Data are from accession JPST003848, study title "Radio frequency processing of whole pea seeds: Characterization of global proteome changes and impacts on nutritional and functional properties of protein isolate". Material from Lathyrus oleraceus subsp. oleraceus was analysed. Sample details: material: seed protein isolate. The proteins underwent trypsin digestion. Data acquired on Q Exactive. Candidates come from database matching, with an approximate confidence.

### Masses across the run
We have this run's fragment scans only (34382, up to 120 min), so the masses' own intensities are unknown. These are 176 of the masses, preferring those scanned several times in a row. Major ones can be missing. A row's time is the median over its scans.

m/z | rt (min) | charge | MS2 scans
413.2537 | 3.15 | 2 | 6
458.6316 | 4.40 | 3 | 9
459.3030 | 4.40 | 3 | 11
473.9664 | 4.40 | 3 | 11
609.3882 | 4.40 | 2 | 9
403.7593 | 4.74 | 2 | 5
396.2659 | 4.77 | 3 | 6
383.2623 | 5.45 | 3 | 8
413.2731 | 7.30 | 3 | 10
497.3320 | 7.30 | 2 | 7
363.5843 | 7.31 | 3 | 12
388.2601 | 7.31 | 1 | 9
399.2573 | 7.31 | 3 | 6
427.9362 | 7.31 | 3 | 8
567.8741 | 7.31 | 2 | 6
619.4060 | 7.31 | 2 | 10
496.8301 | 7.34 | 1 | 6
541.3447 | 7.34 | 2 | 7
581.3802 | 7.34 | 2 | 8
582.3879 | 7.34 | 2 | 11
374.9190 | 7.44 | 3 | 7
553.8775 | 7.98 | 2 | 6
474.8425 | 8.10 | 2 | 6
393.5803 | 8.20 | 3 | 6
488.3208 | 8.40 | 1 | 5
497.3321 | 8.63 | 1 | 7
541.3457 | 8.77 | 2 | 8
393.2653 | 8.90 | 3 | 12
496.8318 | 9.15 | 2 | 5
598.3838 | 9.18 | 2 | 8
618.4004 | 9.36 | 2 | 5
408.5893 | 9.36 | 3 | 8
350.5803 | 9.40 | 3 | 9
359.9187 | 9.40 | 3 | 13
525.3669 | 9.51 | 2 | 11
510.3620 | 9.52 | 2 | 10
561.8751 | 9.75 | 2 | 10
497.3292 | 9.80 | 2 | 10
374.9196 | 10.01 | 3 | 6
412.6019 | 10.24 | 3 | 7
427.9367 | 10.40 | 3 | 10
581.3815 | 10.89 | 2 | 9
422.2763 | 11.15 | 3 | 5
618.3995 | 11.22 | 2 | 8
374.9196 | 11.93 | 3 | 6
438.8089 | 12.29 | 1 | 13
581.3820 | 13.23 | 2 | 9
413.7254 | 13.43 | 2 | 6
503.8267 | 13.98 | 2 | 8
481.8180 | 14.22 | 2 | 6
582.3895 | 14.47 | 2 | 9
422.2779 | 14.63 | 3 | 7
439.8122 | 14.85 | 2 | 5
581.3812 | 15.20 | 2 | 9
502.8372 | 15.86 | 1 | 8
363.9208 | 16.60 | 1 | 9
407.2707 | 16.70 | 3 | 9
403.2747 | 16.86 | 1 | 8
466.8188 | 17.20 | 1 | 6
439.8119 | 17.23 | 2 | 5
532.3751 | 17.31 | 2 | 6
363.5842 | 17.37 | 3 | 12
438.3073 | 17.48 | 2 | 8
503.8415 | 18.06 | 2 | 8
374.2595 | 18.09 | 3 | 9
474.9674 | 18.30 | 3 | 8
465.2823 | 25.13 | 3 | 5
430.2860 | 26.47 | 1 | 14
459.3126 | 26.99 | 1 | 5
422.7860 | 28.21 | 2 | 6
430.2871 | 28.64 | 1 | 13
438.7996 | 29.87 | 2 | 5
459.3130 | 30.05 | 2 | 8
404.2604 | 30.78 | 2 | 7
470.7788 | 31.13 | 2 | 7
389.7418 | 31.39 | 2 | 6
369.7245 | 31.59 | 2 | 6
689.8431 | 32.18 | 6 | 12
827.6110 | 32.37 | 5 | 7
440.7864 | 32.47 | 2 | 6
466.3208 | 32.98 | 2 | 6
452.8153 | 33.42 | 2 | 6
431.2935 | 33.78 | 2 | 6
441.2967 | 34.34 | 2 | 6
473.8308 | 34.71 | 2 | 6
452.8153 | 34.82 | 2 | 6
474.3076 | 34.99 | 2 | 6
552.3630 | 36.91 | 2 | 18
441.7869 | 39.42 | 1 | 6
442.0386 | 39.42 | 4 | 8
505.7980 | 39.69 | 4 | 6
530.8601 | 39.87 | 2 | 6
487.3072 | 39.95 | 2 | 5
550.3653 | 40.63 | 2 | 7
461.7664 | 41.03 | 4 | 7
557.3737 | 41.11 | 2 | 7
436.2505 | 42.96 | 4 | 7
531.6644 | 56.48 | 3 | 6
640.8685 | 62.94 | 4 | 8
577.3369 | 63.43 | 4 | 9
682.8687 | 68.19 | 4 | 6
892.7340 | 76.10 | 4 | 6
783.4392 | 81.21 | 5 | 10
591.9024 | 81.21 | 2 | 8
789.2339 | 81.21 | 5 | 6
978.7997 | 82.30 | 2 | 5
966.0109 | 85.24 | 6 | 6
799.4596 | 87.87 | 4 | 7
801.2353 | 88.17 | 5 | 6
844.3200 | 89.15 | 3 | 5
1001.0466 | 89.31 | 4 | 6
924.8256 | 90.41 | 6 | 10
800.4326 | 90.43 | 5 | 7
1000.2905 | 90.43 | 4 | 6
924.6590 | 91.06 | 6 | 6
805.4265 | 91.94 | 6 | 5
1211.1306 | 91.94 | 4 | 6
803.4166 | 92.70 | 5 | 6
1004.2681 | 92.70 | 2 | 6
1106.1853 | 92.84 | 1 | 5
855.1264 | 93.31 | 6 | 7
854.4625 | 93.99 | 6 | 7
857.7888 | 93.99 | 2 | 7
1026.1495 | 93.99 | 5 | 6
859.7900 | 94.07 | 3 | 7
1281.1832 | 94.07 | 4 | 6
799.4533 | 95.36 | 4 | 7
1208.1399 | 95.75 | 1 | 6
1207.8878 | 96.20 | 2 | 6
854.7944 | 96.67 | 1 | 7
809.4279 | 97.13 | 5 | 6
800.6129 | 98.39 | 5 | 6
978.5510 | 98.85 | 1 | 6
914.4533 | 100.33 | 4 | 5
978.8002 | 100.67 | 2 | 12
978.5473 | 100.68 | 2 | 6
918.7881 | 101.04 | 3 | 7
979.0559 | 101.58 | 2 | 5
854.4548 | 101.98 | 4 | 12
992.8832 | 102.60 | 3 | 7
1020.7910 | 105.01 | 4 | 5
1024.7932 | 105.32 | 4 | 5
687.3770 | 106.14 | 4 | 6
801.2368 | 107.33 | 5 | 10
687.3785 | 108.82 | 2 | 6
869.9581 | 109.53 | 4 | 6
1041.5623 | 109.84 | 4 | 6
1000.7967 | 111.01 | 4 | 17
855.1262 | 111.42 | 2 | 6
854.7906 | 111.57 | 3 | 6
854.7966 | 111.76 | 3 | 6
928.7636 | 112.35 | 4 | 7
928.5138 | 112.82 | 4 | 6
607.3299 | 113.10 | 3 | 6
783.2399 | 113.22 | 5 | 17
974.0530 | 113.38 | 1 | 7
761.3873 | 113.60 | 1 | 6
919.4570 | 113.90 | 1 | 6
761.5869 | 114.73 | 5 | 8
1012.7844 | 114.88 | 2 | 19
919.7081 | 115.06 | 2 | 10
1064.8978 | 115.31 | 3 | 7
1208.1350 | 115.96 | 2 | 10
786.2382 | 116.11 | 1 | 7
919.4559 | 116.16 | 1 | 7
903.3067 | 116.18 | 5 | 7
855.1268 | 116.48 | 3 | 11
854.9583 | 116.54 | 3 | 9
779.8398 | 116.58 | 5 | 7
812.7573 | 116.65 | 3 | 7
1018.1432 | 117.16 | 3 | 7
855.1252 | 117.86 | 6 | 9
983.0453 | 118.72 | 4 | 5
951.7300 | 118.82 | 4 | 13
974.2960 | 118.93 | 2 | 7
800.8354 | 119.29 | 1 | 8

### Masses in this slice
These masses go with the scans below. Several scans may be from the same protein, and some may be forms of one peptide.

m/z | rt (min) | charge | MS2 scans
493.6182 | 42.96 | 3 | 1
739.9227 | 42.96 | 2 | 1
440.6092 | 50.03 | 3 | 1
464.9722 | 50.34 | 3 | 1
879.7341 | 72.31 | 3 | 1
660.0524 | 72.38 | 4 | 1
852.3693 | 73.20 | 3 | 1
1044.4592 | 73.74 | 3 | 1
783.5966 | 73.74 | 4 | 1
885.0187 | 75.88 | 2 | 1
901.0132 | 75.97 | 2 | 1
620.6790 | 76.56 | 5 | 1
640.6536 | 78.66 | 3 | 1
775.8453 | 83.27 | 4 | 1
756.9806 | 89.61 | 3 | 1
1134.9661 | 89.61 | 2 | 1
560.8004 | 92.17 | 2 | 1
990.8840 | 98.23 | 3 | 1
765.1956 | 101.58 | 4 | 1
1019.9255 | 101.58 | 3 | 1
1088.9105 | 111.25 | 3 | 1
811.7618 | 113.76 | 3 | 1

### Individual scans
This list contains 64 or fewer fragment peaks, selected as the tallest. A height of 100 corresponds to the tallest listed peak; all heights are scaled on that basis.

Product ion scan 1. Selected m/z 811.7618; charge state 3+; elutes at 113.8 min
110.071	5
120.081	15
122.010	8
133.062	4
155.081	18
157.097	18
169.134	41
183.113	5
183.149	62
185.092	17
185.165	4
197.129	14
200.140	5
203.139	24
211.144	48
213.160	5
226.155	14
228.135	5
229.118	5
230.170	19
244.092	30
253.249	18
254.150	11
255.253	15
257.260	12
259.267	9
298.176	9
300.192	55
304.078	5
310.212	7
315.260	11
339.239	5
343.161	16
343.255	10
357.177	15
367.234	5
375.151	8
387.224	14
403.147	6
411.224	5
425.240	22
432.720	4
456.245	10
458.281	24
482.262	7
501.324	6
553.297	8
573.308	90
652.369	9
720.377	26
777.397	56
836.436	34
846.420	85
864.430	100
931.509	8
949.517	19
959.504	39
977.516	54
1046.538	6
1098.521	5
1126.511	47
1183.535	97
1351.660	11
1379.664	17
Top candidate: [+229.1629]-IDDFGSLC[+45.9877]GPVLDQVIVSPLA (prob. 90%)
Source protein: DUF642 domain-containing protein (KIW84_055842, A0A9D4WXS4)
Marked peaks: 203.14 [y2]; 300.19 [y3]; 387.22 [y4]; 343.26 [b1]; 458.28 [b2]; 573.31 [b3]; 720.38 [b4]; 777.40 [b5]; 864.43 [b6]; 977.52 [b7]; 1126.51 [b8]; 1183.54 [b9]; 1379.66 [b11]; 846.42 [b6-H2O]; 959.50 [b7-H2O]; 315.26 [a1]; 836.44 [a6]; 949.52 [a7]; 1098.52 [a8]; 1351.66 [a11]; 155.08 [internal-GP]; 157.10 [internal-SP-CO]; 169.13 [internal-PV-CO]; 183.15 [internal-PL-CO]; 185.09 [internal-SP]; 185.17 [internal-VL-CO]; 197.13 [internal-PV]; 200.14 [internal-QV-CO]; 211.14 [internal-PL]; 213.16 [internal-VL]; 228.14 [internal-QV]; 229.12 [internal-LD]; 244.09 [internal-DQ]; 254.15 [internal-GPV]; 298.18 [internal-SPL]; 304.08 [internal-C[+45.9877]GP]; 310.21 [internal-PVL]; 343.16 [internal-DQV]; 357.18 [internal-LDQ]; 367.23 [internal-GPVL]; 403.15 [internal-C[+45.9877]GPV]; 425.24 [internal-PVLD]; 456.25 [internal-VLDQ]; 553.30 [internal-PVLDQ]; 652.37 [internal-PVLDQV]; 120.08 [imm. F]; 230.17 [intact tag]

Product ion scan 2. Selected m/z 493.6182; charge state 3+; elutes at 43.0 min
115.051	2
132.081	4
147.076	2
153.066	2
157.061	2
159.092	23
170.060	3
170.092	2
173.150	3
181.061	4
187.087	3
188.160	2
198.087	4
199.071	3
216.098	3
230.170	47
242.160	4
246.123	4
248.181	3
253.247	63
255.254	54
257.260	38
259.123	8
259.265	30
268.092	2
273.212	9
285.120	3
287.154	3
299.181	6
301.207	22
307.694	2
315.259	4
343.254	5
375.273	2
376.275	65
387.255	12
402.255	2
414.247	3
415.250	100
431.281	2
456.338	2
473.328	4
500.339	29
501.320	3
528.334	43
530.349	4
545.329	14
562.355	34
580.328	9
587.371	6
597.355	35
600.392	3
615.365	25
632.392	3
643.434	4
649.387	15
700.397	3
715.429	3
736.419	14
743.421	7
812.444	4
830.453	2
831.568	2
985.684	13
Top candidate: [+229.1629]-ANLSQSSWK[+229.1629] (prob. 99%)
Source protein: Protein LURP-one-related 15 (KIW84_060722, A0A9D5A5K7)
Marked peaks: 376.28 [y1]; 562.36 [y2]; 649.39 [y3]; 736.42 [y4]; 301.21 [b1]; 415.25 [b2]; 528.33 [b3]; 615.37 [b4]; 743.42 [b5]; 830.45 [b6]; 545.33 [y2-NH3]; 597.36 [b4-H2O]; 812.44 [b6-H2O]; 273.21 [a1]; 387.26 [a2]; 500.34 [a3]; 587.37 [a4]; 715.43 [a5]; 198.09 [internal-SQ-H2O]; 216.10 [internal-SQ]; 159.09 [imm. W]; 230.17 [intact tag]

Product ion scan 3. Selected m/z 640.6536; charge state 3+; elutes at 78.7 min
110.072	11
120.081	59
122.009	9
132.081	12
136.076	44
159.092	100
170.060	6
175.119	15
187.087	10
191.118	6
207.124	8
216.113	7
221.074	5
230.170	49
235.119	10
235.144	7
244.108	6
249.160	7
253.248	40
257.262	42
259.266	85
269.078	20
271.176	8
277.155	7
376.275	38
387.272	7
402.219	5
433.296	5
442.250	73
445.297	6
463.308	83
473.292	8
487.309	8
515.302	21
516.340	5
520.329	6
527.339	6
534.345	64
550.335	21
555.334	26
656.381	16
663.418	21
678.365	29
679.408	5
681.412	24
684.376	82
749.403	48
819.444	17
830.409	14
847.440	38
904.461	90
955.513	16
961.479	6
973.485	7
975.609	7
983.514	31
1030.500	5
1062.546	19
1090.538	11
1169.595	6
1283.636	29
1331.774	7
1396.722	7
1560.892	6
Top candidate: [+229.1629]-PDIEYGWC[+45.9877]FASK[+229.1629] (prob. 90%)
Source protein: Albumin-1 D (P62929)
Marked peaks: 376.28 [y1]; 463.31 [y2]; 534.35 [y3]; 681.41 [y4]; 830.41 [y5]; 442.25 [b2]; 555.33 [b3]; 684.38 [b4]; 847.44 [b5]; 904.46 [b6]; 1090.54 [b7]; 445.30 [y2-H2O]; 527.34 [a3]; 656.38 [a4]; 819.44 [a5]; 1062.55 [a7]; 216.11 [internal-GW-CO]; 244.11 [internal-GW]; 120.08 [imm. F]; 136.08 [imm. Y]; 159.09 [imm. W]; 230.17 [intact tag]

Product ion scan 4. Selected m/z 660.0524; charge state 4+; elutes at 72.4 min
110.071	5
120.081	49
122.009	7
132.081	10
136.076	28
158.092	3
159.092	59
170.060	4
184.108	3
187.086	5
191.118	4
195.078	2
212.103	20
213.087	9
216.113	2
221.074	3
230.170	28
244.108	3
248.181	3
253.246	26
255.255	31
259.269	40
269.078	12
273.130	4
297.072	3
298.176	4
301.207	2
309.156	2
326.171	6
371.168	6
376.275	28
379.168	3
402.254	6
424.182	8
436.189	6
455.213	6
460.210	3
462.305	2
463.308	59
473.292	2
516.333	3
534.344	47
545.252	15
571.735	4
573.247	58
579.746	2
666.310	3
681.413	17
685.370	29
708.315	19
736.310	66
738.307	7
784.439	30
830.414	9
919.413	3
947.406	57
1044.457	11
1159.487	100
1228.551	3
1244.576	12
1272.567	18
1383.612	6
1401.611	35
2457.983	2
Relative to scan 3, the neutral mass is about 717.24 Da heavier. The peaks in common include that scan's y1, y2, y3, y4 and y5. Shifted by that mass: scan 3's b2 to 1159.49 (b8 here), b3 to 1272.57 (b9 here), b4 to 1401.61 (b10 here).
Top candidate: [+229.1629]-C[+45.9877]GHYPNPDIEYGWC[+45.9877]FASK[+229.1629] (prob. 90%)
Source protein: Albumin-1 D (P62929)
Marked peaks: 376.28 [y1]; 463.31 [y2]; 534.34 [y3]; 681.41 [y4]; 830.41 [y5]; 379.17 [b1]; 436.19 [b2]; 573.25 [b3]; 736.31 [b4]; 947.41 [b6]; 1044.46 [b7]; 1159.49 [b8]; 1272.57 [b9]; 1401.61 [b10]; 516.33 [y3-H2O]; 571.74 [b8-NH3²⁺]; 1383.61 [b10-H2O]; 545.25 [a3]; 708.32 [a4]; 919.41 [a6]; 1244.58 [a9]; 184.11 [internal-PN-CO]; 212.10 [internal-PN]; 213.09 [internal-PD]; 216.11 [internal-GW-CO]; 244.11 [internal-GW]; 269.08 [internal-C[+45.9877]F-CO]; 297.07 [internal-C[+45.9877]F]; 309.16 [internal-PNP]; 326.17 [internal-PDI]; 424.18 [internal-PNPD]; 455.21 [internal-PDIE]; 666.31 [internal-PNPDIE]; 110.07 [imm. H]; 120.08 [imm. F]; 136.08 [imm. Y]; 159.09 [imm. W]; 230.17 [intact tag]

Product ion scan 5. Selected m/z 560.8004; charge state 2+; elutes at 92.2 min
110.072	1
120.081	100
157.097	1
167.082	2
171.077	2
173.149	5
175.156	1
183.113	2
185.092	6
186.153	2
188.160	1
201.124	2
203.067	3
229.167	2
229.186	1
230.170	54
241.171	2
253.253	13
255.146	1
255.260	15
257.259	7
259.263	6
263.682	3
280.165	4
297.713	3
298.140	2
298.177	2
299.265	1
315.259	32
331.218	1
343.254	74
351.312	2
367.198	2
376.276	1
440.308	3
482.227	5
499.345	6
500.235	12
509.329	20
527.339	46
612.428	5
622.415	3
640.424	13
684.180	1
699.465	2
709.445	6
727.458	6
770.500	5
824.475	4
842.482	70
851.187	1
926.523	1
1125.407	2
Top candidate: unknown

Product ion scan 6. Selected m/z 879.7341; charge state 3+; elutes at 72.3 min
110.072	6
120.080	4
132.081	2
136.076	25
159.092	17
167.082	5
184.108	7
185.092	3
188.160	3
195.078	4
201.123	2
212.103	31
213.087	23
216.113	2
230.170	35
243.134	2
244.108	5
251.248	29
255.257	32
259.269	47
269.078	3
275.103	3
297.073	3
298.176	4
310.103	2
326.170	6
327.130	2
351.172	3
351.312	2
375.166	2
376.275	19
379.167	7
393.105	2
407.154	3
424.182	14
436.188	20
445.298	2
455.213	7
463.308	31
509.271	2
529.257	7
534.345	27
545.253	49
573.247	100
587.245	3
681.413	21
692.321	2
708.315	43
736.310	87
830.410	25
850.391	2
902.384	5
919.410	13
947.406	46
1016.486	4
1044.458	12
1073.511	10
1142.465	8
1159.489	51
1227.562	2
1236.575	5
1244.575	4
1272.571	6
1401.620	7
The same neutral mass as scan 4, at another charge and at about the same time. Shared peaks include that scan's b8, b9, b10, y1, y2, y3, y4 and y5.
Top candidate: [+229.1629]-C[+45.9877]GHYPNPDIEYGWC[+45.9877]FASK[+229.1629] (prob. 90%)
Source protein: Albumin-1 D (P62929)
Marked peaks: 376.28 [y1]; 463.31 [y2]; 534.35 [y3]; 681.41 [y4]; 830.41 [y5]; 1016.49 [y6]; 1073.51 [y7]; 1236.58 [y8]; 379.17 [b1]; 436.19 [b2]; 573.25 [b3]; 736.31 [b4]; 947.41 [b6]; 1044.46 [b7]; 1159.49 [b8]; 1272.57 [b9]; 1401.62 [b10]; 445.30 [y2-H2O]; 1142.47 [b8-NH3]; 351.17 [a1]; 545.25 [a3]; 708.32 [a4]; 919.41 [a6]; 1244.58 [a9]; 184.11 [internal-PN-CO]; 185.09 [internal-PD-CO]; 212.10 [internal-PN]; 213.09 [internal-PD]; 216.11 [internal-GW-CO]; 243.13 [internal-IE]; 244.11 [internal-GW]; 269.08 [internal-C[+45.9877]F-CO]; 297.07 [internal-C[+45.9877]F]; 326.17 [internal-PDI]; 327.13 [internal-NPD]; 375.17 [internal-YPN]; 393.11 [internal-GWC[+45.9877]]; 424.18 [internal-PNPD]; 455.21 [internal-PDIE]; 110.07 [imm. H]; 120.08 [imm. F]; 136.08 [imm. Y]; 159.09 [imm. W]; 230.17 [intact tag]

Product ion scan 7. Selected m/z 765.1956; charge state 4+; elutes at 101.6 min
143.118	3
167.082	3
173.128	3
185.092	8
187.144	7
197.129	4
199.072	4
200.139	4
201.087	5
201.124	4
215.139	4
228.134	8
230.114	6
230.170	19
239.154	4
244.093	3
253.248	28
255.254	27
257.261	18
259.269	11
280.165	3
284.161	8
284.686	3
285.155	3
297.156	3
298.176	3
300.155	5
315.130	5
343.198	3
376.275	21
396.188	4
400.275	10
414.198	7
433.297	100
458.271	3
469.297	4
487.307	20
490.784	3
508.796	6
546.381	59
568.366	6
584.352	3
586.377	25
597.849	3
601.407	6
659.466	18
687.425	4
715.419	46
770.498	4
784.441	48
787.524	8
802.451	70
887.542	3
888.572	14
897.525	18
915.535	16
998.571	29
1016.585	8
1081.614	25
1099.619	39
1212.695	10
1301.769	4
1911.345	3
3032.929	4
Top candidate: [+229.1629]-AVSVESLTTIEGLNIAENVTQLIGK[+229.1629] (prob. 99%)
Source protein: Cysteine synthase (KIW84_073094, A0A9D4VMZ2)
Marked peaks: 376.28 [y1]; 433.30 [y2]; 546.38 [y3]; 659.47 [y4]; 787.52 [y5]; 888.57 [y6]; 1301.77 [y10]; 400.28 [b2]; 487.31 [b3]; 586.38 [b4]; 715.42 [b5]; 802.45 [b6]; 915.54 [b7]; 1016.59 [b8]; 770.50 [y5-NH3]; 469.30 [b3-H2O]; 568.37 [b4-H2O]; 784.44 [b6-H2O]; 897.53 [b7-H2O]; 998.57 [b8-H2O]; 1099.62 [b9-H2O]; 1212.70 [b10-H2O]; 687.43 [a5]; 887.54 [a7]; 173.13 [internal-SL-CO]; 187.14 [internal-LT-CO]; 197.13 [internal-LT-H2O]; 200.14 [internal-LN-CO]; 201.09 [internal-AE]; 201.12 [internal-SL]; 215.14 [internal-LT]; 228.13 [internal-LN]; 230.11 [internal-TQ]; 244.09 [internal-EN]; 285.16 [internal-GLN]; 300.16 [internal-IEG]; 315.13 [internal-AEN]; 343.20 [internal-TQL]; 414.20 [internal-EGLN]; 230.17 [intact tag]

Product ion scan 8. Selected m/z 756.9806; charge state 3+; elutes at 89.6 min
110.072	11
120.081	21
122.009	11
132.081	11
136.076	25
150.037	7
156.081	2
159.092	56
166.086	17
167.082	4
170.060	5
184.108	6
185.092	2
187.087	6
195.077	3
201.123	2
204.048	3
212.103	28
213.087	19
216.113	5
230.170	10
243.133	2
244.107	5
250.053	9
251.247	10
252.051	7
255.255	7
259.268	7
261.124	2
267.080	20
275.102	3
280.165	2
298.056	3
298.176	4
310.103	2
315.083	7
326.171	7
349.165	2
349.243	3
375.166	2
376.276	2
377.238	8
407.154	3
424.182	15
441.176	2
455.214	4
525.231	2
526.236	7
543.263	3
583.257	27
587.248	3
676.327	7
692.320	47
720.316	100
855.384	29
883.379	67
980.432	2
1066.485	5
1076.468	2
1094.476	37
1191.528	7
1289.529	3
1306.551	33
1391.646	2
Top candidate: [+229.1629]-FC[+45.9877]GHYPNPDIEYGWC[+45.9877]F (prob. 90%)
Source protein: Albumin-1 D (P62929)
Marked peaks: 166.09 [y1]; 315.08 [y2]; 377.24 [b1]; 526.24 [b2]; 583.26 [b3]; 720.32 [b4]; 883.38 [b5]; 980.43 [b6]; 1094.48 [b7]; 1191.53 [b8]; 1306.55 [b9]; 1076.47 [b7-H2O]; 1289.53 [b9-NH3]; 349.24 [a1]; 692.32 [a4]; 855.38 [a5]; 1066.49 [a7]; 184.11 [internal-PN-CO]; 185.09 [internal-PD-CO]; 212.10 [internal-PN]; 213.09 [internal-PD]; 216.11 [internal-GW-CO]; 243.13 [internal-IE]; 244.11 [internal-GW]; 261.12 [internal-YP]; 326.17 [internal-PDI]; 375.17 [internal-YPN]; 424.18 [internal-PNPD]; 455.21 [internal-PDIE]; 110.07 [imm. H]; 120.08 [imm. F]; 136.08 [imm. Y]; 159.09 [imm. W]; 230.17 [intact tag]

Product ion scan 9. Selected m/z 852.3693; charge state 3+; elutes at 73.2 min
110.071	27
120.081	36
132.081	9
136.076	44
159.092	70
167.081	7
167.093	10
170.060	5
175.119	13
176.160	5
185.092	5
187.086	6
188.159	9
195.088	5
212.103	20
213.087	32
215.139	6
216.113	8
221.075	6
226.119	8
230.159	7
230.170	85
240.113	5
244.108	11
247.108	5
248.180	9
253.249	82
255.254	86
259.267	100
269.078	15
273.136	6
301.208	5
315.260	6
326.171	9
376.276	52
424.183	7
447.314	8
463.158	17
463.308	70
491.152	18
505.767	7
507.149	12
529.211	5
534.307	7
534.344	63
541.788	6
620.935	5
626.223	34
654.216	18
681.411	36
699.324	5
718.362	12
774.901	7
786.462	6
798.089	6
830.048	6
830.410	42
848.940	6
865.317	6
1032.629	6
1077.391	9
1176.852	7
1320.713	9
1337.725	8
Against scan 6, this peptide measures about 82.09 Da lighter. Shared peaks include scan 6's y1, y2, y3, y4 and y5. Shifted by that mass: scan 6's b3 to 491.15 (b4 here), b4 to 654.22 (b5 here), b6 to 865.32 (b7 here), b8 to 1077.39 (b9 here).
Top candidate: FC[+45.9877]GHYPNPDIEYGWC[+45.9877]FASK[+229.1629] (prob. 90%)
Source protein: Albumin-1 D (P62929)
Marked peaks: 376.28 [y1]; 463.31 [y2]; 534.34 [y3]; 681.41 [y4]; 830.41 [y5]; 491.15 [b4]; 654.22 [b5]; 865.32 [b7]; 1077.39 [b9]; 269.08 [a2]; 463.16 [a4]; 626.22 [a5]; 167.09 [internal-GH-CO]; 185.09 [internal-PD-CO]; 195.09 [internal-GH]; 212.10 [internal-PN]; 213.09 [internal-PD]; 216.11 [internal-GW-CO]; 244.11 [internal-GW]; 326.17 [internal-PDI]; 424.18 [internal-PNPD]; 507.15 [internal-C[+45.9877]GHY]; 110.07 [imm. H]; 120.08 [imm. F]; 136.08 [imm. Y]; 159.09 [imm. W]; 230.17 [intact tag]

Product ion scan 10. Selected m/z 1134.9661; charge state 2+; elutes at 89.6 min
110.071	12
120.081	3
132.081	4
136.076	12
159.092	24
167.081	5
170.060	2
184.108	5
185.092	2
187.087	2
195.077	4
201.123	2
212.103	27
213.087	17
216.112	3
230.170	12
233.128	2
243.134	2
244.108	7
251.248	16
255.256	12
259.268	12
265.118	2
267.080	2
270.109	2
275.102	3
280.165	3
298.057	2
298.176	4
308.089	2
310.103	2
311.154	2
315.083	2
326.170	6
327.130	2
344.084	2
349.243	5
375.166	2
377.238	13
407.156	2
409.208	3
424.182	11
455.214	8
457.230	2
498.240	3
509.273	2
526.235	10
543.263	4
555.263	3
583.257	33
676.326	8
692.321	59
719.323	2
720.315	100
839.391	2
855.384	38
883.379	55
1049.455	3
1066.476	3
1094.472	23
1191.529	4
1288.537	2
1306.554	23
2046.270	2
The same neutral mass as scan 8, at another charge and at about the same time. Recurring here: that scan's b2, b3, b4, b5, b7, b8, b9 and y2.
Top candidate: [+229.1629]-FC[+45.9877]GHYPNPDIEYGWC[+45.9877]F (prob. 90%)
Source protein: Albumin-1 D (P62929)
Marked peaks: 315.08 [y2]; 377.24 [b1]; 526.24 [b2]; 583.26 [b3]; 720.32 [b4]; 883.38 [b5]; 1094.47 [b7]; 1191.53 [b8]; 1306.55 [b9]; 1288.54 [b9-H2O]; 349.24 [a1]; 498.24 [a2]; 555.26 [a3]; 692.32 [a4]; 855.38 [a5]; 1066.48 [a7]; 184.11 [internal-PN-CO]; 185.09 [internal-PD-CO]; 212.10 [internal-PN]; 213.09 [internal-PD]; 216.11 [internal-GW-CO]; 243.13 [internal-IE]; 244.11 [internal-GW]; 326.17 [internal-PDI]; 327.13 [internal-NPD]; 344.08 [internal-C[+45.9877]GH]; 375.17 [internal-YPN]; 424.18 [internal-PNPD]; 455.21 [internal-PDIE]; 110.07 [imm. H]; 120.08 [imm. F]; 136.08 [imm. Y]; 159.09 [imm. W]; 230.17 [intact tag]

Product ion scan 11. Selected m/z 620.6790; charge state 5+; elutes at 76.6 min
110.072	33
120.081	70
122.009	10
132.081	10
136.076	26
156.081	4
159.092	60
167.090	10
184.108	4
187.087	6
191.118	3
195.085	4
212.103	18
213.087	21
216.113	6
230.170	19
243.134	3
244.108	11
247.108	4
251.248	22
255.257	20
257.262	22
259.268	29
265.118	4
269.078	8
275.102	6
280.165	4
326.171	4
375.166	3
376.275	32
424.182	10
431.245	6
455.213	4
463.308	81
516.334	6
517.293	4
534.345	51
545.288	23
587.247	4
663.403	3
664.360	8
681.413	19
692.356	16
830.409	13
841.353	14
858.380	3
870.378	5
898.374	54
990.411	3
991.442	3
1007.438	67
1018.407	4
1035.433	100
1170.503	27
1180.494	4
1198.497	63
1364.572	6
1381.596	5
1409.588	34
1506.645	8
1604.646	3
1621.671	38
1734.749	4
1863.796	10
Against scan 4, the neutral mass is about 462.18 Da heavier. Shared peaks include that scan's y1, y2, y3, y4 and y5. Shifted by that mass: scan 4's b1 to 841.35 (b6 here), b2 to 898.37 (b7 here), b3 to 1035.43 (b8 here), b4 to 1198.50 (b9 here), b6 to 1409.59 (b11 here).
Top candidate: [+229.1629]-GSGNFC[+45.9877]GHYPNPDIEYGWC[+45.9877]FASK[+229.1629] (prob. 90%)
Source protein: Albumin-1 D (P62929)
Marked peaks: 376.28 [y1]; 463.31 [y2]; 534.35 [y3]; 681.41 [y4]; 830.41 [y5]; 431.25 [b3]; 545.29 [b4]; 692.36 [b5]; 841.35 [b6]; 898.37 [b7]; 1035.43 [b8]; 1198.50 [b9]; 1409.59 [b11]; 1506.65 [b12]; 1621.67 [b13]; 1734.75 [b14]; 1863.80 [b15]; 516.33 [y3-H2O]; 663.40 [y4-H2O]; 1018.41 [b8-NH3]; 1180.49 [b9-H2O]; 1604.65 [b13-NH3]; 517.29 [a4]; 664.36 [a5]; 870.38 [a7]; 1007.44 [a8]; 1170.50 [a9]; 1381.60 [a11]; 184.11 [internal-PN-CO]; 195.09 [internal-GH]; 212.10 [internal-PN]; 213.09 [internal-PD]; 216.11 [internal-GW-CO]; 243.13 [internal-IE]; 244.11 [internal-GW]; 326.17 [internal-PDI]; 375.17 [internal-YPN]; 424.18 [internal-PNPD]; 455.21 [internal-PDIE]; 110.07 [imm. H]; 120.08 [imm. F]; 136.08 [imm. Y]; 159.09 [imm. W]; 230.17 [intact tag]

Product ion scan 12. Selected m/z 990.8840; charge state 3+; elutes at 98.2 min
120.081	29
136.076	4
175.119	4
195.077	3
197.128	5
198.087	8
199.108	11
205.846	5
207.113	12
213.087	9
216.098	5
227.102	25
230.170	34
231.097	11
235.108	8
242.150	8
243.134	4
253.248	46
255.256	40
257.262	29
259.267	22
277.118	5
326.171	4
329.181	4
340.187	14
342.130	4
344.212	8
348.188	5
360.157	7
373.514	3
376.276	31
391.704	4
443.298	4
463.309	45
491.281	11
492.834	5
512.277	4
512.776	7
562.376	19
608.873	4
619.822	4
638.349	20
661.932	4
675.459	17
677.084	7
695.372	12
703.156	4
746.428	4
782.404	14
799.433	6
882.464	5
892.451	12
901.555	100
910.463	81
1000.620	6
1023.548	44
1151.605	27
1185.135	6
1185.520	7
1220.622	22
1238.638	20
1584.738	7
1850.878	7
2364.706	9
Top candidate: [+229.1629]-NFFGSQIQSFETELLVPELVSK[+229.1629] (prob. 99%)
Source protein: glutaminase (KIW84_076716, A0A9D4VZ04)
Marked peaks: 376.28 [y1]; 463.31 [y2]; 562.38 [y3]; 675.46 [y4]; 901.56 [y6]; 1000.62 [y7]; 344.21 [b1]; 491.28 [b2]; 638.35 [b3]; 695.37 [b4]; 782.40 [b5]; 910.46 [b6]; 1023.55 [b7]; 1151.61 [b8]; 1238.64 [b9]; 892.45 [b6-H2O]; 1220.62 [b9-H2O]; 882.46 [a6]; 197.13 [internal-VP]; 198.09 [internal-SQ-H2O]; 199.11 [internal-PE-CO]; 207.11 [internal-SF-CO]; 213.09 [internal-ET-H2O]; 216.10 [internal-SQ]; 227.10 [internal-PE]; 231.10 [internal-ET]; 235.11 [internal-SF]; 242.15 [internal-QI]; 243.13 [internal-EL]; 277.12 [internal-FE]; 326.17 [internal-VPE]; 329.18 [internal-SQI]; 340.19 [internal-PEL]; 120.08 [imm. F]; 230.17 [intact tag]

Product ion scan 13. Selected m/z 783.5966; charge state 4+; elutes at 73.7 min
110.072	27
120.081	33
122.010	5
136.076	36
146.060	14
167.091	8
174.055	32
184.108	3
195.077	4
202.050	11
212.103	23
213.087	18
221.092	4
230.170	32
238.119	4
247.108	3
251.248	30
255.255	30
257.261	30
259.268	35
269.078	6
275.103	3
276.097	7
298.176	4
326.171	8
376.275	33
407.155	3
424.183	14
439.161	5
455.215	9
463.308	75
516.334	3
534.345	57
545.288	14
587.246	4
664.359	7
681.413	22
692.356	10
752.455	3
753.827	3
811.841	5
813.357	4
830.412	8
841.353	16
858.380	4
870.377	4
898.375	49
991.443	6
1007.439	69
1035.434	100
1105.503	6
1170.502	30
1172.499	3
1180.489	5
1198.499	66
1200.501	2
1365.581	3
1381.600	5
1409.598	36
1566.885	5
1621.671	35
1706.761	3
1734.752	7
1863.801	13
Top candidate: [+229.1629]-GSGNFC[+45.9877]GHYPNPDIEYGW[+31.9898]C[+45.9877]FASK[+229.1629] (prob. 40%)
Source protein: Albumin-1 D (P62929), if the peptide is right
Marked peaks: 376.28 [y1]; 463.31 [y2]; 534.35 [y3]; 681.41 [y4]; 830.41 [y5]; 1105.50 [y7]; 813.36 [y11²⁺]; 545.29 [b4]; 692.36 [b5]; 841.35 [b6]; 898.38 [b7]; 1035.43 [b8]; 1198.50 [b9]; 1409.60 [b11]; 753.83 [b12²⁺]; 1621.67 [b13]; 1734.75 [b14]; 1863.80 [b15]; 516.33 [y3-H2O]; 1180.49 [b9-H2O]; 664.36 [a5]; 870.38 [a7]; 1007.44 [a8]; 1170.50 [a9]; 1381.60 [a11]; 1706.76 [a14]; 184.11 [internal-PN-CO]; 212.10 [internal-PN]; 213.09 [internal-PD]; 221.09 [internal-YG]; 276.10 [internal-GW[+31.9898]]; 326.17 [internal-PDI]; 424.18 [internal-PNPD]; 439.16 [internal-YGW[+31.9898]]; 455.22 [internal-PDIE]; 110.07 [imm. H]; 120.08 [imm. F]; 136.08 [imm. Y]; 230.17 [intact tag]

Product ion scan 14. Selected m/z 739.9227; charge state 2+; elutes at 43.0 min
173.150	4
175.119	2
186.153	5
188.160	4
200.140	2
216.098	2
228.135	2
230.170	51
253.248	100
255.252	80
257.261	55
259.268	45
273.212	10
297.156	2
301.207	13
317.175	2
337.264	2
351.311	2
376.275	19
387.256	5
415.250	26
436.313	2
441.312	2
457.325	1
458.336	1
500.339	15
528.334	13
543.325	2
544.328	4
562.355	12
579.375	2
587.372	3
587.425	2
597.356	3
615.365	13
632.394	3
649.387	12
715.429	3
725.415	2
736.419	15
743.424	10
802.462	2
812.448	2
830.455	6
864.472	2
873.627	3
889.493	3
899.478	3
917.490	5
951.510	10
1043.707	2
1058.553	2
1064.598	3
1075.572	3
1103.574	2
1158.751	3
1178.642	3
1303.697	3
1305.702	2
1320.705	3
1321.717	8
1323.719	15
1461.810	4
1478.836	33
Same neutral mass as scan 2, at another charge and at about the same time. Shared peaks include that scan's b3, b4, b5, b6, y1, y2, y3 and y4.
Top candidate: [+229.1629]-ANLSQSSWK[+229.1629] (prob. 99%)
Source protein: Protein LURP-one-related 15 (KIW84_060722, A0A9D5A5K7)
Marked peaks: 376.28 [y1]; 562.36 [y2]; 649.39 [y3]; 736.42 [y4]; 864.47 [y5]; 951.51 [y6]; 1064.60 [y7]; 1178.64 [y8]; 301.21 [b1]; 415.25 [b2]; 528.33 [b3]; 615.37 [b4]; 743.42 [b5]; 830.46 [b6]; 917.49 [b7]; 1103.57 [b8]; 597.36 [b4-H2O]; 725.42 [b5-H2O]; 812.45 [b6-H2O]; 899.48 [b7-H2O]; 273.21 [a1]; 387.26 [a2]; 500.34 [a3]; 587.37 [a4]; 715.43 [a5]; 802.46 [a6]; 889.49 [a7]; 1075.57 [a8]; 1478.84 [parent]; 230.17 [intact tag]

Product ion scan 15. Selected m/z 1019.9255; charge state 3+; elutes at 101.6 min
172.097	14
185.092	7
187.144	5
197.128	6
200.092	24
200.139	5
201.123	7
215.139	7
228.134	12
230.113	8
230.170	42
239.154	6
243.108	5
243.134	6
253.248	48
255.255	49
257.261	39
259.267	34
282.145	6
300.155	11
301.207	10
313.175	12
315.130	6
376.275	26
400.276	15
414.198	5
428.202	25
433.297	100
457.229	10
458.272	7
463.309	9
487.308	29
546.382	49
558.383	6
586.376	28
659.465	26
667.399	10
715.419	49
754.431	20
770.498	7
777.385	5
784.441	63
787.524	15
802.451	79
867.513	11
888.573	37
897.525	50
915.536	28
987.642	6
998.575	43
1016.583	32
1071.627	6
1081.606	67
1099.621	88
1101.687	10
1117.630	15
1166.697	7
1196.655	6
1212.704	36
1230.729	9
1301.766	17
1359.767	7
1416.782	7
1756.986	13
The same neutral mass as scan 7, at another charge and at about the same time. The peaks in common include scan 7's b8, y1, y2, y3, y4, y5, y6 and y10.
Top candidate: [+229.1629]-AVSVESLTTIEGLNIAENVTQLIGK[+229.1629] (prob. 99%)
Source protein: Cysteine synthase (KIW84_073094, A0A9D4VMZ2)
Marked peaks: 376.28 [y1]; 433.30 [y2]; 546.38 [y3]; 659.47 [y4]; 787.52 [y5]; 888.57 [y6]; 987.64 [y7]; 1101.69 [y8]; 1301.77 [y10]; 301.21 [b1]; 400.28 [b2]; 487.31 [b3]; 586.38 [b4]; 715.42 [b5]; 802.45 [b6]; 915.54 [b7]; 1016.58 [b8]; 1117.63 [b9]; 1359.77 [b11]; 1416.78 [b12]; 1756.99 [b15]; 770.50 [y5-NH3]; 784.44 [b6-H2O]; 897.53 [b7-H2O]; 998.58 [b8-H2O]; 1099.62 [b9-H2O]; 1212.70 [b10-H2O]; 558.38 [a4]; 187.14 [internal-LT-CO]; 197.13 [internal-LT-H2O]; 200.14 [internal-LN-CO]; 201.12 [internal-SL]; 215.14 [internal-LT]; 228.13 [internal-LN]; 230.11 [internal-TQ]; 243.13 [internal-IE]; 282.15 [internal-IEG-H2O]; 300.16 [internal-IEG]; 315.13 [internal-AEN]; 414.20 [internal-EGLN]; 230.17 [intact tag]

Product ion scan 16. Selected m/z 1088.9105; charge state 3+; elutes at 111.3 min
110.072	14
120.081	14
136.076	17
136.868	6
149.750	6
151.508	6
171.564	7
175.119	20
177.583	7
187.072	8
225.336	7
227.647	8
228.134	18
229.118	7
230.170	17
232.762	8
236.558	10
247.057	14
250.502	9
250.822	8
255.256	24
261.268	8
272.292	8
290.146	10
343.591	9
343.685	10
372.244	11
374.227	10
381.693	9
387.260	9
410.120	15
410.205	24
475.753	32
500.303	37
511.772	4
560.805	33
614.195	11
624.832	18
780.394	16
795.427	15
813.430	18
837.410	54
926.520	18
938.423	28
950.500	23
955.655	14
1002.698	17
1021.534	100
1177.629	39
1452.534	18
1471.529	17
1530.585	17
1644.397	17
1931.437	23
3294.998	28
Top candidate: [+229.1629]-FGGMGTGLAVGAVAGVLGGIALVEGAEYVEDR (prob. 90%)
Source protein: C2 domain-containing protein (KIW84_012713, A0A9D5BID6)
Marked peaks: 175.12 [y1]; 290.15 [y2]; 938.42 [y8]; 780.39 [b6]; 837.41 [b7]; 950.50 [b8]; 1021.53 [b9]; 1177.63 [b11]; 228.13 [internal-AVG]; 120.08 [imm. F]; 136.08 [imm. Y]; 230.17 [intact tag]

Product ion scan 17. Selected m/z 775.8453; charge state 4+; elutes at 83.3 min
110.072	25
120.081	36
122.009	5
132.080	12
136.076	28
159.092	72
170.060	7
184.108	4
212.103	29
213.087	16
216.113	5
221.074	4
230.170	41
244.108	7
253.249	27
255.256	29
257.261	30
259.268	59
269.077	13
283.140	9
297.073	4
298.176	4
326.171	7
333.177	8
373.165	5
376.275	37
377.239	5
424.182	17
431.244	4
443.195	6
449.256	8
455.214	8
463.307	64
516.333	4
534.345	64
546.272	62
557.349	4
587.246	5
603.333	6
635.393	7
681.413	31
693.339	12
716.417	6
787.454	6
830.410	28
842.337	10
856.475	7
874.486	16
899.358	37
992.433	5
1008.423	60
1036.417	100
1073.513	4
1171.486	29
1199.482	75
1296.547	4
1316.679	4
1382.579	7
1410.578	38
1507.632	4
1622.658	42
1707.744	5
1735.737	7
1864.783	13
Relative to scan 11, this peptide measures about 0.99 Da heavier. Recurring here: scan 11's b3, y1, y2, y3, y4 and y5. Shifted by that mass: scan 11's b4 to 546.27, b5 to 693.34, b6 to 842.34, b7 to 899.36, b8 to 1036.42.
Top candidate: [+229.1629]-GSGN[+0.9840]FC[+45.9877]GHYPNPDIEYGWC[+45.9877]FASK[+229.1629] (prob. 90%)
Source protein: Albumin-1 D (P62929)
Marked peaks: 376.28 [y1]; 463.31 [y2]; 534.35 [y3]; 681.41 [y4]; 830.41 [y5]; 1073.51 [y7]; 431.24 [b3]; 546.27 [b4]; 693.34 [b5]; 842.34 [b6]; 899.36 [b7]; 1036.42 [b8]; 1199.48 [b9]; 1410.58 [b11]; 1507.63 [b12]; 1622.66 [b13]; 1735.74 [b14]; 1864.78 [b15]; 516.33 [y3-H2O]; 1008.42 [a8]; 1171.49 [a9]; 1382.58 [a11]; 1707.74 [a14]; 184.11 [internal-PN-CO]; 212.10 [internal-PN]; 213.09 [internal-PD]; 216.11 [internal-GW-CO]; 244.11 [internal-GW]; 269.08 [internal-FC[+45.9877]-CO]; 297.07 [internal-FC[+45.9877]]; 326.17 [internal-PDI]; 424.18 [internal-PNPD]; 455.21 [internal-PDIE]; 110.07 [imm. H]; 120.08 [imm. F]; 136.08 [imm. Y]; 159.09 [imm. W]; 230.17 [intact tag]

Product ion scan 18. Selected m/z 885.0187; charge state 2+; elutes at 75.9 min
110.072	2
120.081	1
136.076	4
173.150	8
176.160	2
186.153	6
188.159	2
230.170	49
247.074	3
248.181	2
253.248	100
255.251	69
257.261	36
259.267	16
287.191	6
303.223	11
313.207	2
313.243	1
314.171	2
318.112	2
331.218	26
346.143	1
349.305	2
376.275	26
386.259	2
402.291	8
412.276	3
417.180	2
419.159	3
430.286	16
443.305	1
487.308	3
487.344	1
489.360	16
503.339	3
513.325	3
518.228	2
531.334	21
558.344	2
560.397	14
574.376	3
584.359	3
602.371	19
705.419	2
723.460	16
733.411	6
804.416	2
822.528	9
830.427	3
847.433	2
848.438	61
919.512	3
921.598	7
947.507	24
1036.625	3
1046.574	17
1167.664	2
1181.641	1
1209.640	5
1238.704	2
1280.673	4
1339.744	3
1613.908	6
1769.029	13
Top candidate: [+229.1629]-TVTAMDVVYALK[+229.1629] (prob. 99%)
Source protein: Histone H4 (P62788)
Marked peaks: 376.28 [y1]; 489.36 [y2]; 560.40 [y3]; 723.46 [y4]; 822.53 [y5]; 921.60 [y6]; 1036.63 [y7]; 1167.66 [y8]; 1238.70 [y9]; 1339.74 [y10]; 331.22 [b1]; 430.29 [b2]; 531.33 [b3]; 602.37 [b4]; 733.41 [b5]; 848.44 [b6]; 947.51 [b7]; 1046.57 [b8]; 1209.64 [b9]; 1280.67 [b10]; 412.28 [b2-H2O]; 513.33 [b3-H2O]; 584.36 [b4-H2O]; 830.43 [b6-H2O]; 303.22 [a1]; 402.29 [a2]; 503.34 [a3]; 574.38 [a4]; 705.42 [a5]; 919.51 [a7]; 1181.64 [a9]; 1769.03 [parent]; 247.07 [internal-MD]; 314.17 [internal-DVV]; 318.11 [internal-AMD]; 346.14 [internal-MDV]; 417.18 [internal-AMDV]; 419.16 [internal-TAMD]; 136.08 [imm. Y]; 230.17 [intact tag]

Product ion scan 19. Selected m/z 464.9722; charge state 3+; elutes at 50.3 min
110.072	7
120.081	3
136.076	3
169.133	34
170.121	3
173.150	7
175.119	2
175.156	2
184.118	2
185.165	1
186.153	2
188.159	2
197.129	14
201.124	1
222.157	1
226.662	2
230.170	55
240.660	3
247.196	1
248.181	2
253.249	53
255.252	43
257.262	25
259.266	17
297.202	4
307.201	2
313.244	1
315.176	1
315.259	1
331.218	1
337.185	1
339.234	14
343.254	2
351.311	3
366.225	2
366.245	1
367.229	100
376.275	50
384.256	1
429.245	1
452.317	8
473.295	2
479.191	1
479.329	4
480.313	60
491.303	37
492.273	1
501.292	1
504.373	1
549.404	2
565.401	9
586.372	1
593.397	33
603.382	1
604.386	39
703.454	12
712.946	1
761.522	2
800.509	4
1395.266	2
Top candidate: [+229.1629]-HILPVIDK[+229.1629] (prob. 99%)
Source protein: Glycolipid transfer protein 1 (KIW84_063316, A0A9D4W8M1)
Marked peaks: 376.28 [y1]; 491.30 [y2]; 604.39 [y3]; 703.45 [y4]; 800.51 [y5]; 367.23 [b1]; 184.12 [b1²⁺]; 480.31 [b2]; 240.66 [b2²⁺]; 593.40 [b3]; 297.20 [b3²⁺]; 473.30 [y2-H2O]; 586.37 [y3-H2O]; 339.23 [a1]; 452.32 [a2]; 565.40 [a3]; 169.13 [internal-PV-CO]; 197.13 [internal-PV]; 110.07 [imm. H]; 230.17 [intact tag]

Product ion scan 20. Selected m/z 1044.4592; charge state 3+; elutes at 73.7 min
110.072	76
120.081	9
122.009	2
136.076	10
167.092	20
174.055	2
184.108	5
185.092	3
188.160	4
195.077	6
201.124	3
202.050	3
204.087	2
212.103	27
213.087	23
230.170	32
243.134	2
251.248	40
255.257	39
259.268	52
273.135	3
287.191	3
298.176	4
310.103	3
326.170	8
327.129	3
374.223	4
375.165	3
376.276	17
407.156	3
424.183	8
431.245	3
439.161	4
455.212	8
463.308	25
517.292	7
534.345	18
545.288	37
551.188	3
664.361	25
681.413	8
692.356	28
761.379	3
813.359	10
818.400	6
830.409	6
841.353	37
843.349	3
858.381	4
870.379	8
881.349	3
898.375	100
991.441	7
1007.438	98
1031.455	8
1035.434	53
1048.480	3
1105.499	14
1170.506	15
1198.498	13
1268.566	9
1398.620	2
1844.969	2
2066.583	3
Top candidate: [+229.1629]-GSGNFC[+45.9877]GHYPNPDIEYGW[+31.9898]C[+45.9877]FASK[+229.1629] (prob. 40%)
Source protein: Albumin-1 D (P62929), if the peptide is right
Marked peaks: 376.28 [y1]; 463.31 [y2]; 534.35 [y3]; 681.41 [y4]; 830.41 [y5]; 1048.48 [y6]; 1105.50 [y7]; 1268.57 [y8]; 813.36 [y11²⁺]; 287.19 [b1]; 374.22 [b2]; 431.25 [b3]; 545.29 [b4]; 692.36 [b5]; 841.35 [b6]; 898.38 [b7]; 1035.43 [b8]; 1198.50 [b9]; 1031.46 [y6-NH3]; 881.35 [b7-NH3]; 517.29 [a4]; 664.36 [a5]; 870.38 [a7]; 1007.44 [a8]; 1170.51 [a9]; 184.11 [internal-PN-CO]; 185.09 [internal-PD-CO]; 212.10 [internal-PN]; 213.09 [internal-PD]; 243.13 [internal-IE]; 326.17 [internal-PDI]; 327.13 [internal-NPD]; 375.17 [internal-YPN]; 424.18 [internal-PNPD]; 439.16 [internal-YGW[+31.9898]]; 455.21 [internal-PDIE]; 110.07 [imm. H]; 120.08 [imm. F]; 136.08 [imm. Y]; 230.17 [intact tag]

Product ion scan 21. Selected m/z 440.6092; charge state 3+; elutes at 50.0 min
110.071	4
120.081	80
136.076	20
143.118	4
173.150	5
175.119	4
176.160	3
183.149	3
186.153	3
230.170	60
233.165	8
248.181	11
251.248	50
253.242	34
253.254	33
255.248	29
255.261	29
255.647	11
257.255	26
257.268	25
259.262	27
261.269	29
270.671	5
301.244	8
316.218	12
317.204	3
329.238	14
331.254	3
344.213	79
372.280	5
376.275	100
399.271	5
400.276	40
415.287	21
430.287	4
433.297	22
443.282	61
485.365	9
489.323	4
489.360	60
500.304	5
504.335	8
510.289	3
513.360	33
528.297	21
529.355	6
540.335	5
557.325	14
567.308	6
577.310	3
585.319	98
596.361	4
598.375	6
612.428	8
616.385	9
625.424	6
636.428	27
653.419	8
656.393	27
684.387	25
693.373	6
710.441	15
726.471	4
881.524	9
Top candidate: [+229.1629]-NPSGVFLK[+229.1629] (prob. 99%)
Source protein: Albumin-1 D (P62929)
Marked peaks: 376.28 [y1]; 489.36 [y2]; 636.43 [y3]; 344.21 [b1]; 528.30 [b3]; 585.32 [b4]; 684.39 [b5]; 510.29 [b3-H2O]; 567.31 [b4-H2O]; 316.22 [a1]; 500.30 [a3]; 557.33 [a4]; 656.39 [a5]; 120.08 [imm. F]; 230.17 [intact tag]

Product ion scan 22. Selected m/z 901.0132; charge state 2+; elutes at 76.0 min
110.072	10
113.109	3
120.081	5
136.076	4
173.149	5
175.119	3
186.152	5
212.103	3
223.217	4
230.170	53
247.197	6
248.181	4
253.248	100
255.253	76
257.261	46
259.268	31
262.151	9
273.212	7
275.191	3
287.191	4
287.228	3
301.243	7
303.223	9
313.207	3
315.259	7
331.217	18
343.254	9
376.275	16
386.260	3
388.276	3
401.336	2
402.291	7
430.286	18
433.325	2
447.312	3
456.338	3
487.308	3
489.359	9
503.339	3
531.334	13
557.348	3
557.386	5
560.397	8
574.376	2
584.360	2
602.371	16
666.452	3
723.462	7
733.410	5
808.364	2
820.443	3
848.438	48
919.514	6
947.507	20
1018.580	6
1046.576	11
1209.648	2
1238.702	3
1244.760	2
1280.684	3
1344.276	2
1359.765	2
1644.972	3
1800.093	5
Top candidate: [+229.1629]-TVTSM[+15.9949]DVVYALK[+229.1629] (prob. 85%)
Source protein: a variant or close relative of Histone H4 (P62788)
Marked peaks: 376.28 [y1]; 489.36 [y2]; 560.40 [y3]; 723.46 [y4]; 331.22 [b1]; 430.29 [b2]; 531.33 [b3]; 303.22 [a1]; 402.29 [a2]; 503.34 [a3]; 136.08 [imm. Y]; 230.17 [intact tag]

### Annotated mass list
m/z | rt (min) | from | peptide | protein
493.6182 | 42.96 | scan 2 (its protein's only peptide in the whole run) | [+229.1629]-ANLSQSSWK[+229.1629] | Protein LURP-one-related 15 (A0A9D5A5K7) (rests on one peptide)
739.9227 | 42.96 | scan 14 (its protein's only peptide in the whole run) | [+229.1629]-ANLSQSSWK[+229.1629] | Protein LURP-one-related 15 (A0A9D5A5K7) (rests on one peptide)
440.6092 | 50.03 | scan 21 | [+229.1629]-NPSGVFLK[+229.1629] | Albumin-1 D (P62929)
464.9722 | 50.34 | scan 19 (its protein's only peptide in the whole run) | [+229.1629]-HILPVIDK[+229.1629] | Glycolipid transfer protein 1 (A0A9D4W8M1) (rests on one peptide)
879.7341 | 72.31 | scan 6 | [+229.1629]-C[+45.9877]GHYPNPDIEYGWC[+45.9877]FASK[+229.1629] | Albumin-1 D (P62929)
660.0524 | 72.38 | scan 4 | [+229.1629]-C[+45.9877]GHYPNPDIEYGWC[+45.9877]FASK[+229.1629] | Albumin-1 D (P62929)
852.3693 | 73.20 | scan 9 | FC[+45.9877]GHYPNPDIEYGWC[+45.9877]FASK[+229.1629] | Albumin-1 D (P62929)
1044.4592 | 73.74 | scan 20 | [+229.1629]-GSGNFC[+45.9877]GHYPNPDIEYGW[+31.9898]C[+45.9877]FASK[+229.1629] (only a guess) | Albumin-1 D (P62929), if the peptide is right
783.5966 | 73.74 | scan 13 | [+229.1629]-GSGNFC[+45.9877]GHYPNPDIEYGW[+31.9898]C[+45.9877]FASK[+229.1629] (only a guess) | Albumin-1 D (P62929), if the peptide is right
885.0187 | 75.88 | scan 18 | [+229.1629]-TVTAMDVVYALK[+229.1629] | Histone H4 (P62788)
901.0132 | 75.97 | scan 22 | [+229.1629]-TVTSM[+15.9949]DVVYALK[+229.1629] | a variant or close relative of Histone H4 (P62788)
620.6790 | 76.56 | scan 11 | [+229.1629]-GSGNFC[+45.9877]GHYPNPDIEYGWC[+45.9877]FASK[+229.1629] | Albumin-1 D (P62929)
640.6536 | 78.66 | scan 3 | [+229.1629]-PDIEYGWC[+45.9877]FASK[+229.1629] | Albumin-1 D (P62929)
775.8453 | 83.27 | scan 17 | [+229.1629]-GSGN[+0.9840]FC[+45.9877]GHYPNPDIEYGWC[+45.9877]FASK[+229.1629] | Albumin-1 D (P62929)
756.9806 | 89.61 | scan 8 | [+229.1629]-FC[+45.9877]GHYPNPDIEYGWC[+45.9877]F | Albumin-1 D (P62929)
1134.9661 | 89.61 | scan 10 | [+229.1629]-FC[+45.9877]GHYPNPDIEYGWC[+45.9877]F | Albumin-1 D (P62929)
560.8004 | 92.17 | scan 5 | unlabelled | -
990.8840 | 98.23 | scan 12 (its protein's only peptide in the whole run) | [+229.1629]-NFFGSQIQSFETELLVPELVSK[+229.1629] | glutaminase (A0A9D4VZ04) (rests on one peptide)
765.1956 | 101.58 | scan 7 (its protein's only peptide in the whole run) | [+229.1629]-AVSVESLTTIEGLNIAENVTQLIGK[+229.1629] | Cysteine synthase (A0A9D4VMZ2) (rests on one peptide)
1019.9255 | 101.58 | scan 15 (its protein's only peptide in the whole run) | [+229.1629]-AVSVESLTTIEGLNIAENVTQLIGK[+229.1629] | Cysteine synthase (A0A9D4VMZ2) (rests on one peptide)
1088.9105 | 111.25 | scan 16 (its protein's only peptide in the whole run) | [+229.1629]-FGGMGTGLAVGAVAGVLGGIALVEGAEYVEDR | C2 domain-containing protein (A0A9D5BID6) (rests on one peptide)
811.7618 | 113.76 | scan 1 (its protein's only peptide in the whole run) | [+229.1629]-IDDFGSLC[+45.9877]GPVLDQVIVSPLA | DUF642 domain-containing protein (A0A9D4WXS4) (rests on one peptide)

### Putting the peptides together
- Scans 3, 4, 6, 8, 9, 10, 11, 17 and 21: 6 peptides of Albumin-1 D (P62929). These scans cover residues 60-67 and 86-108 of its 130 residues. Scans 13 and 20 may belong here too.
- Scans 18 and 22: 2 peptides of Histone H4 (P62788) or of its close relatives.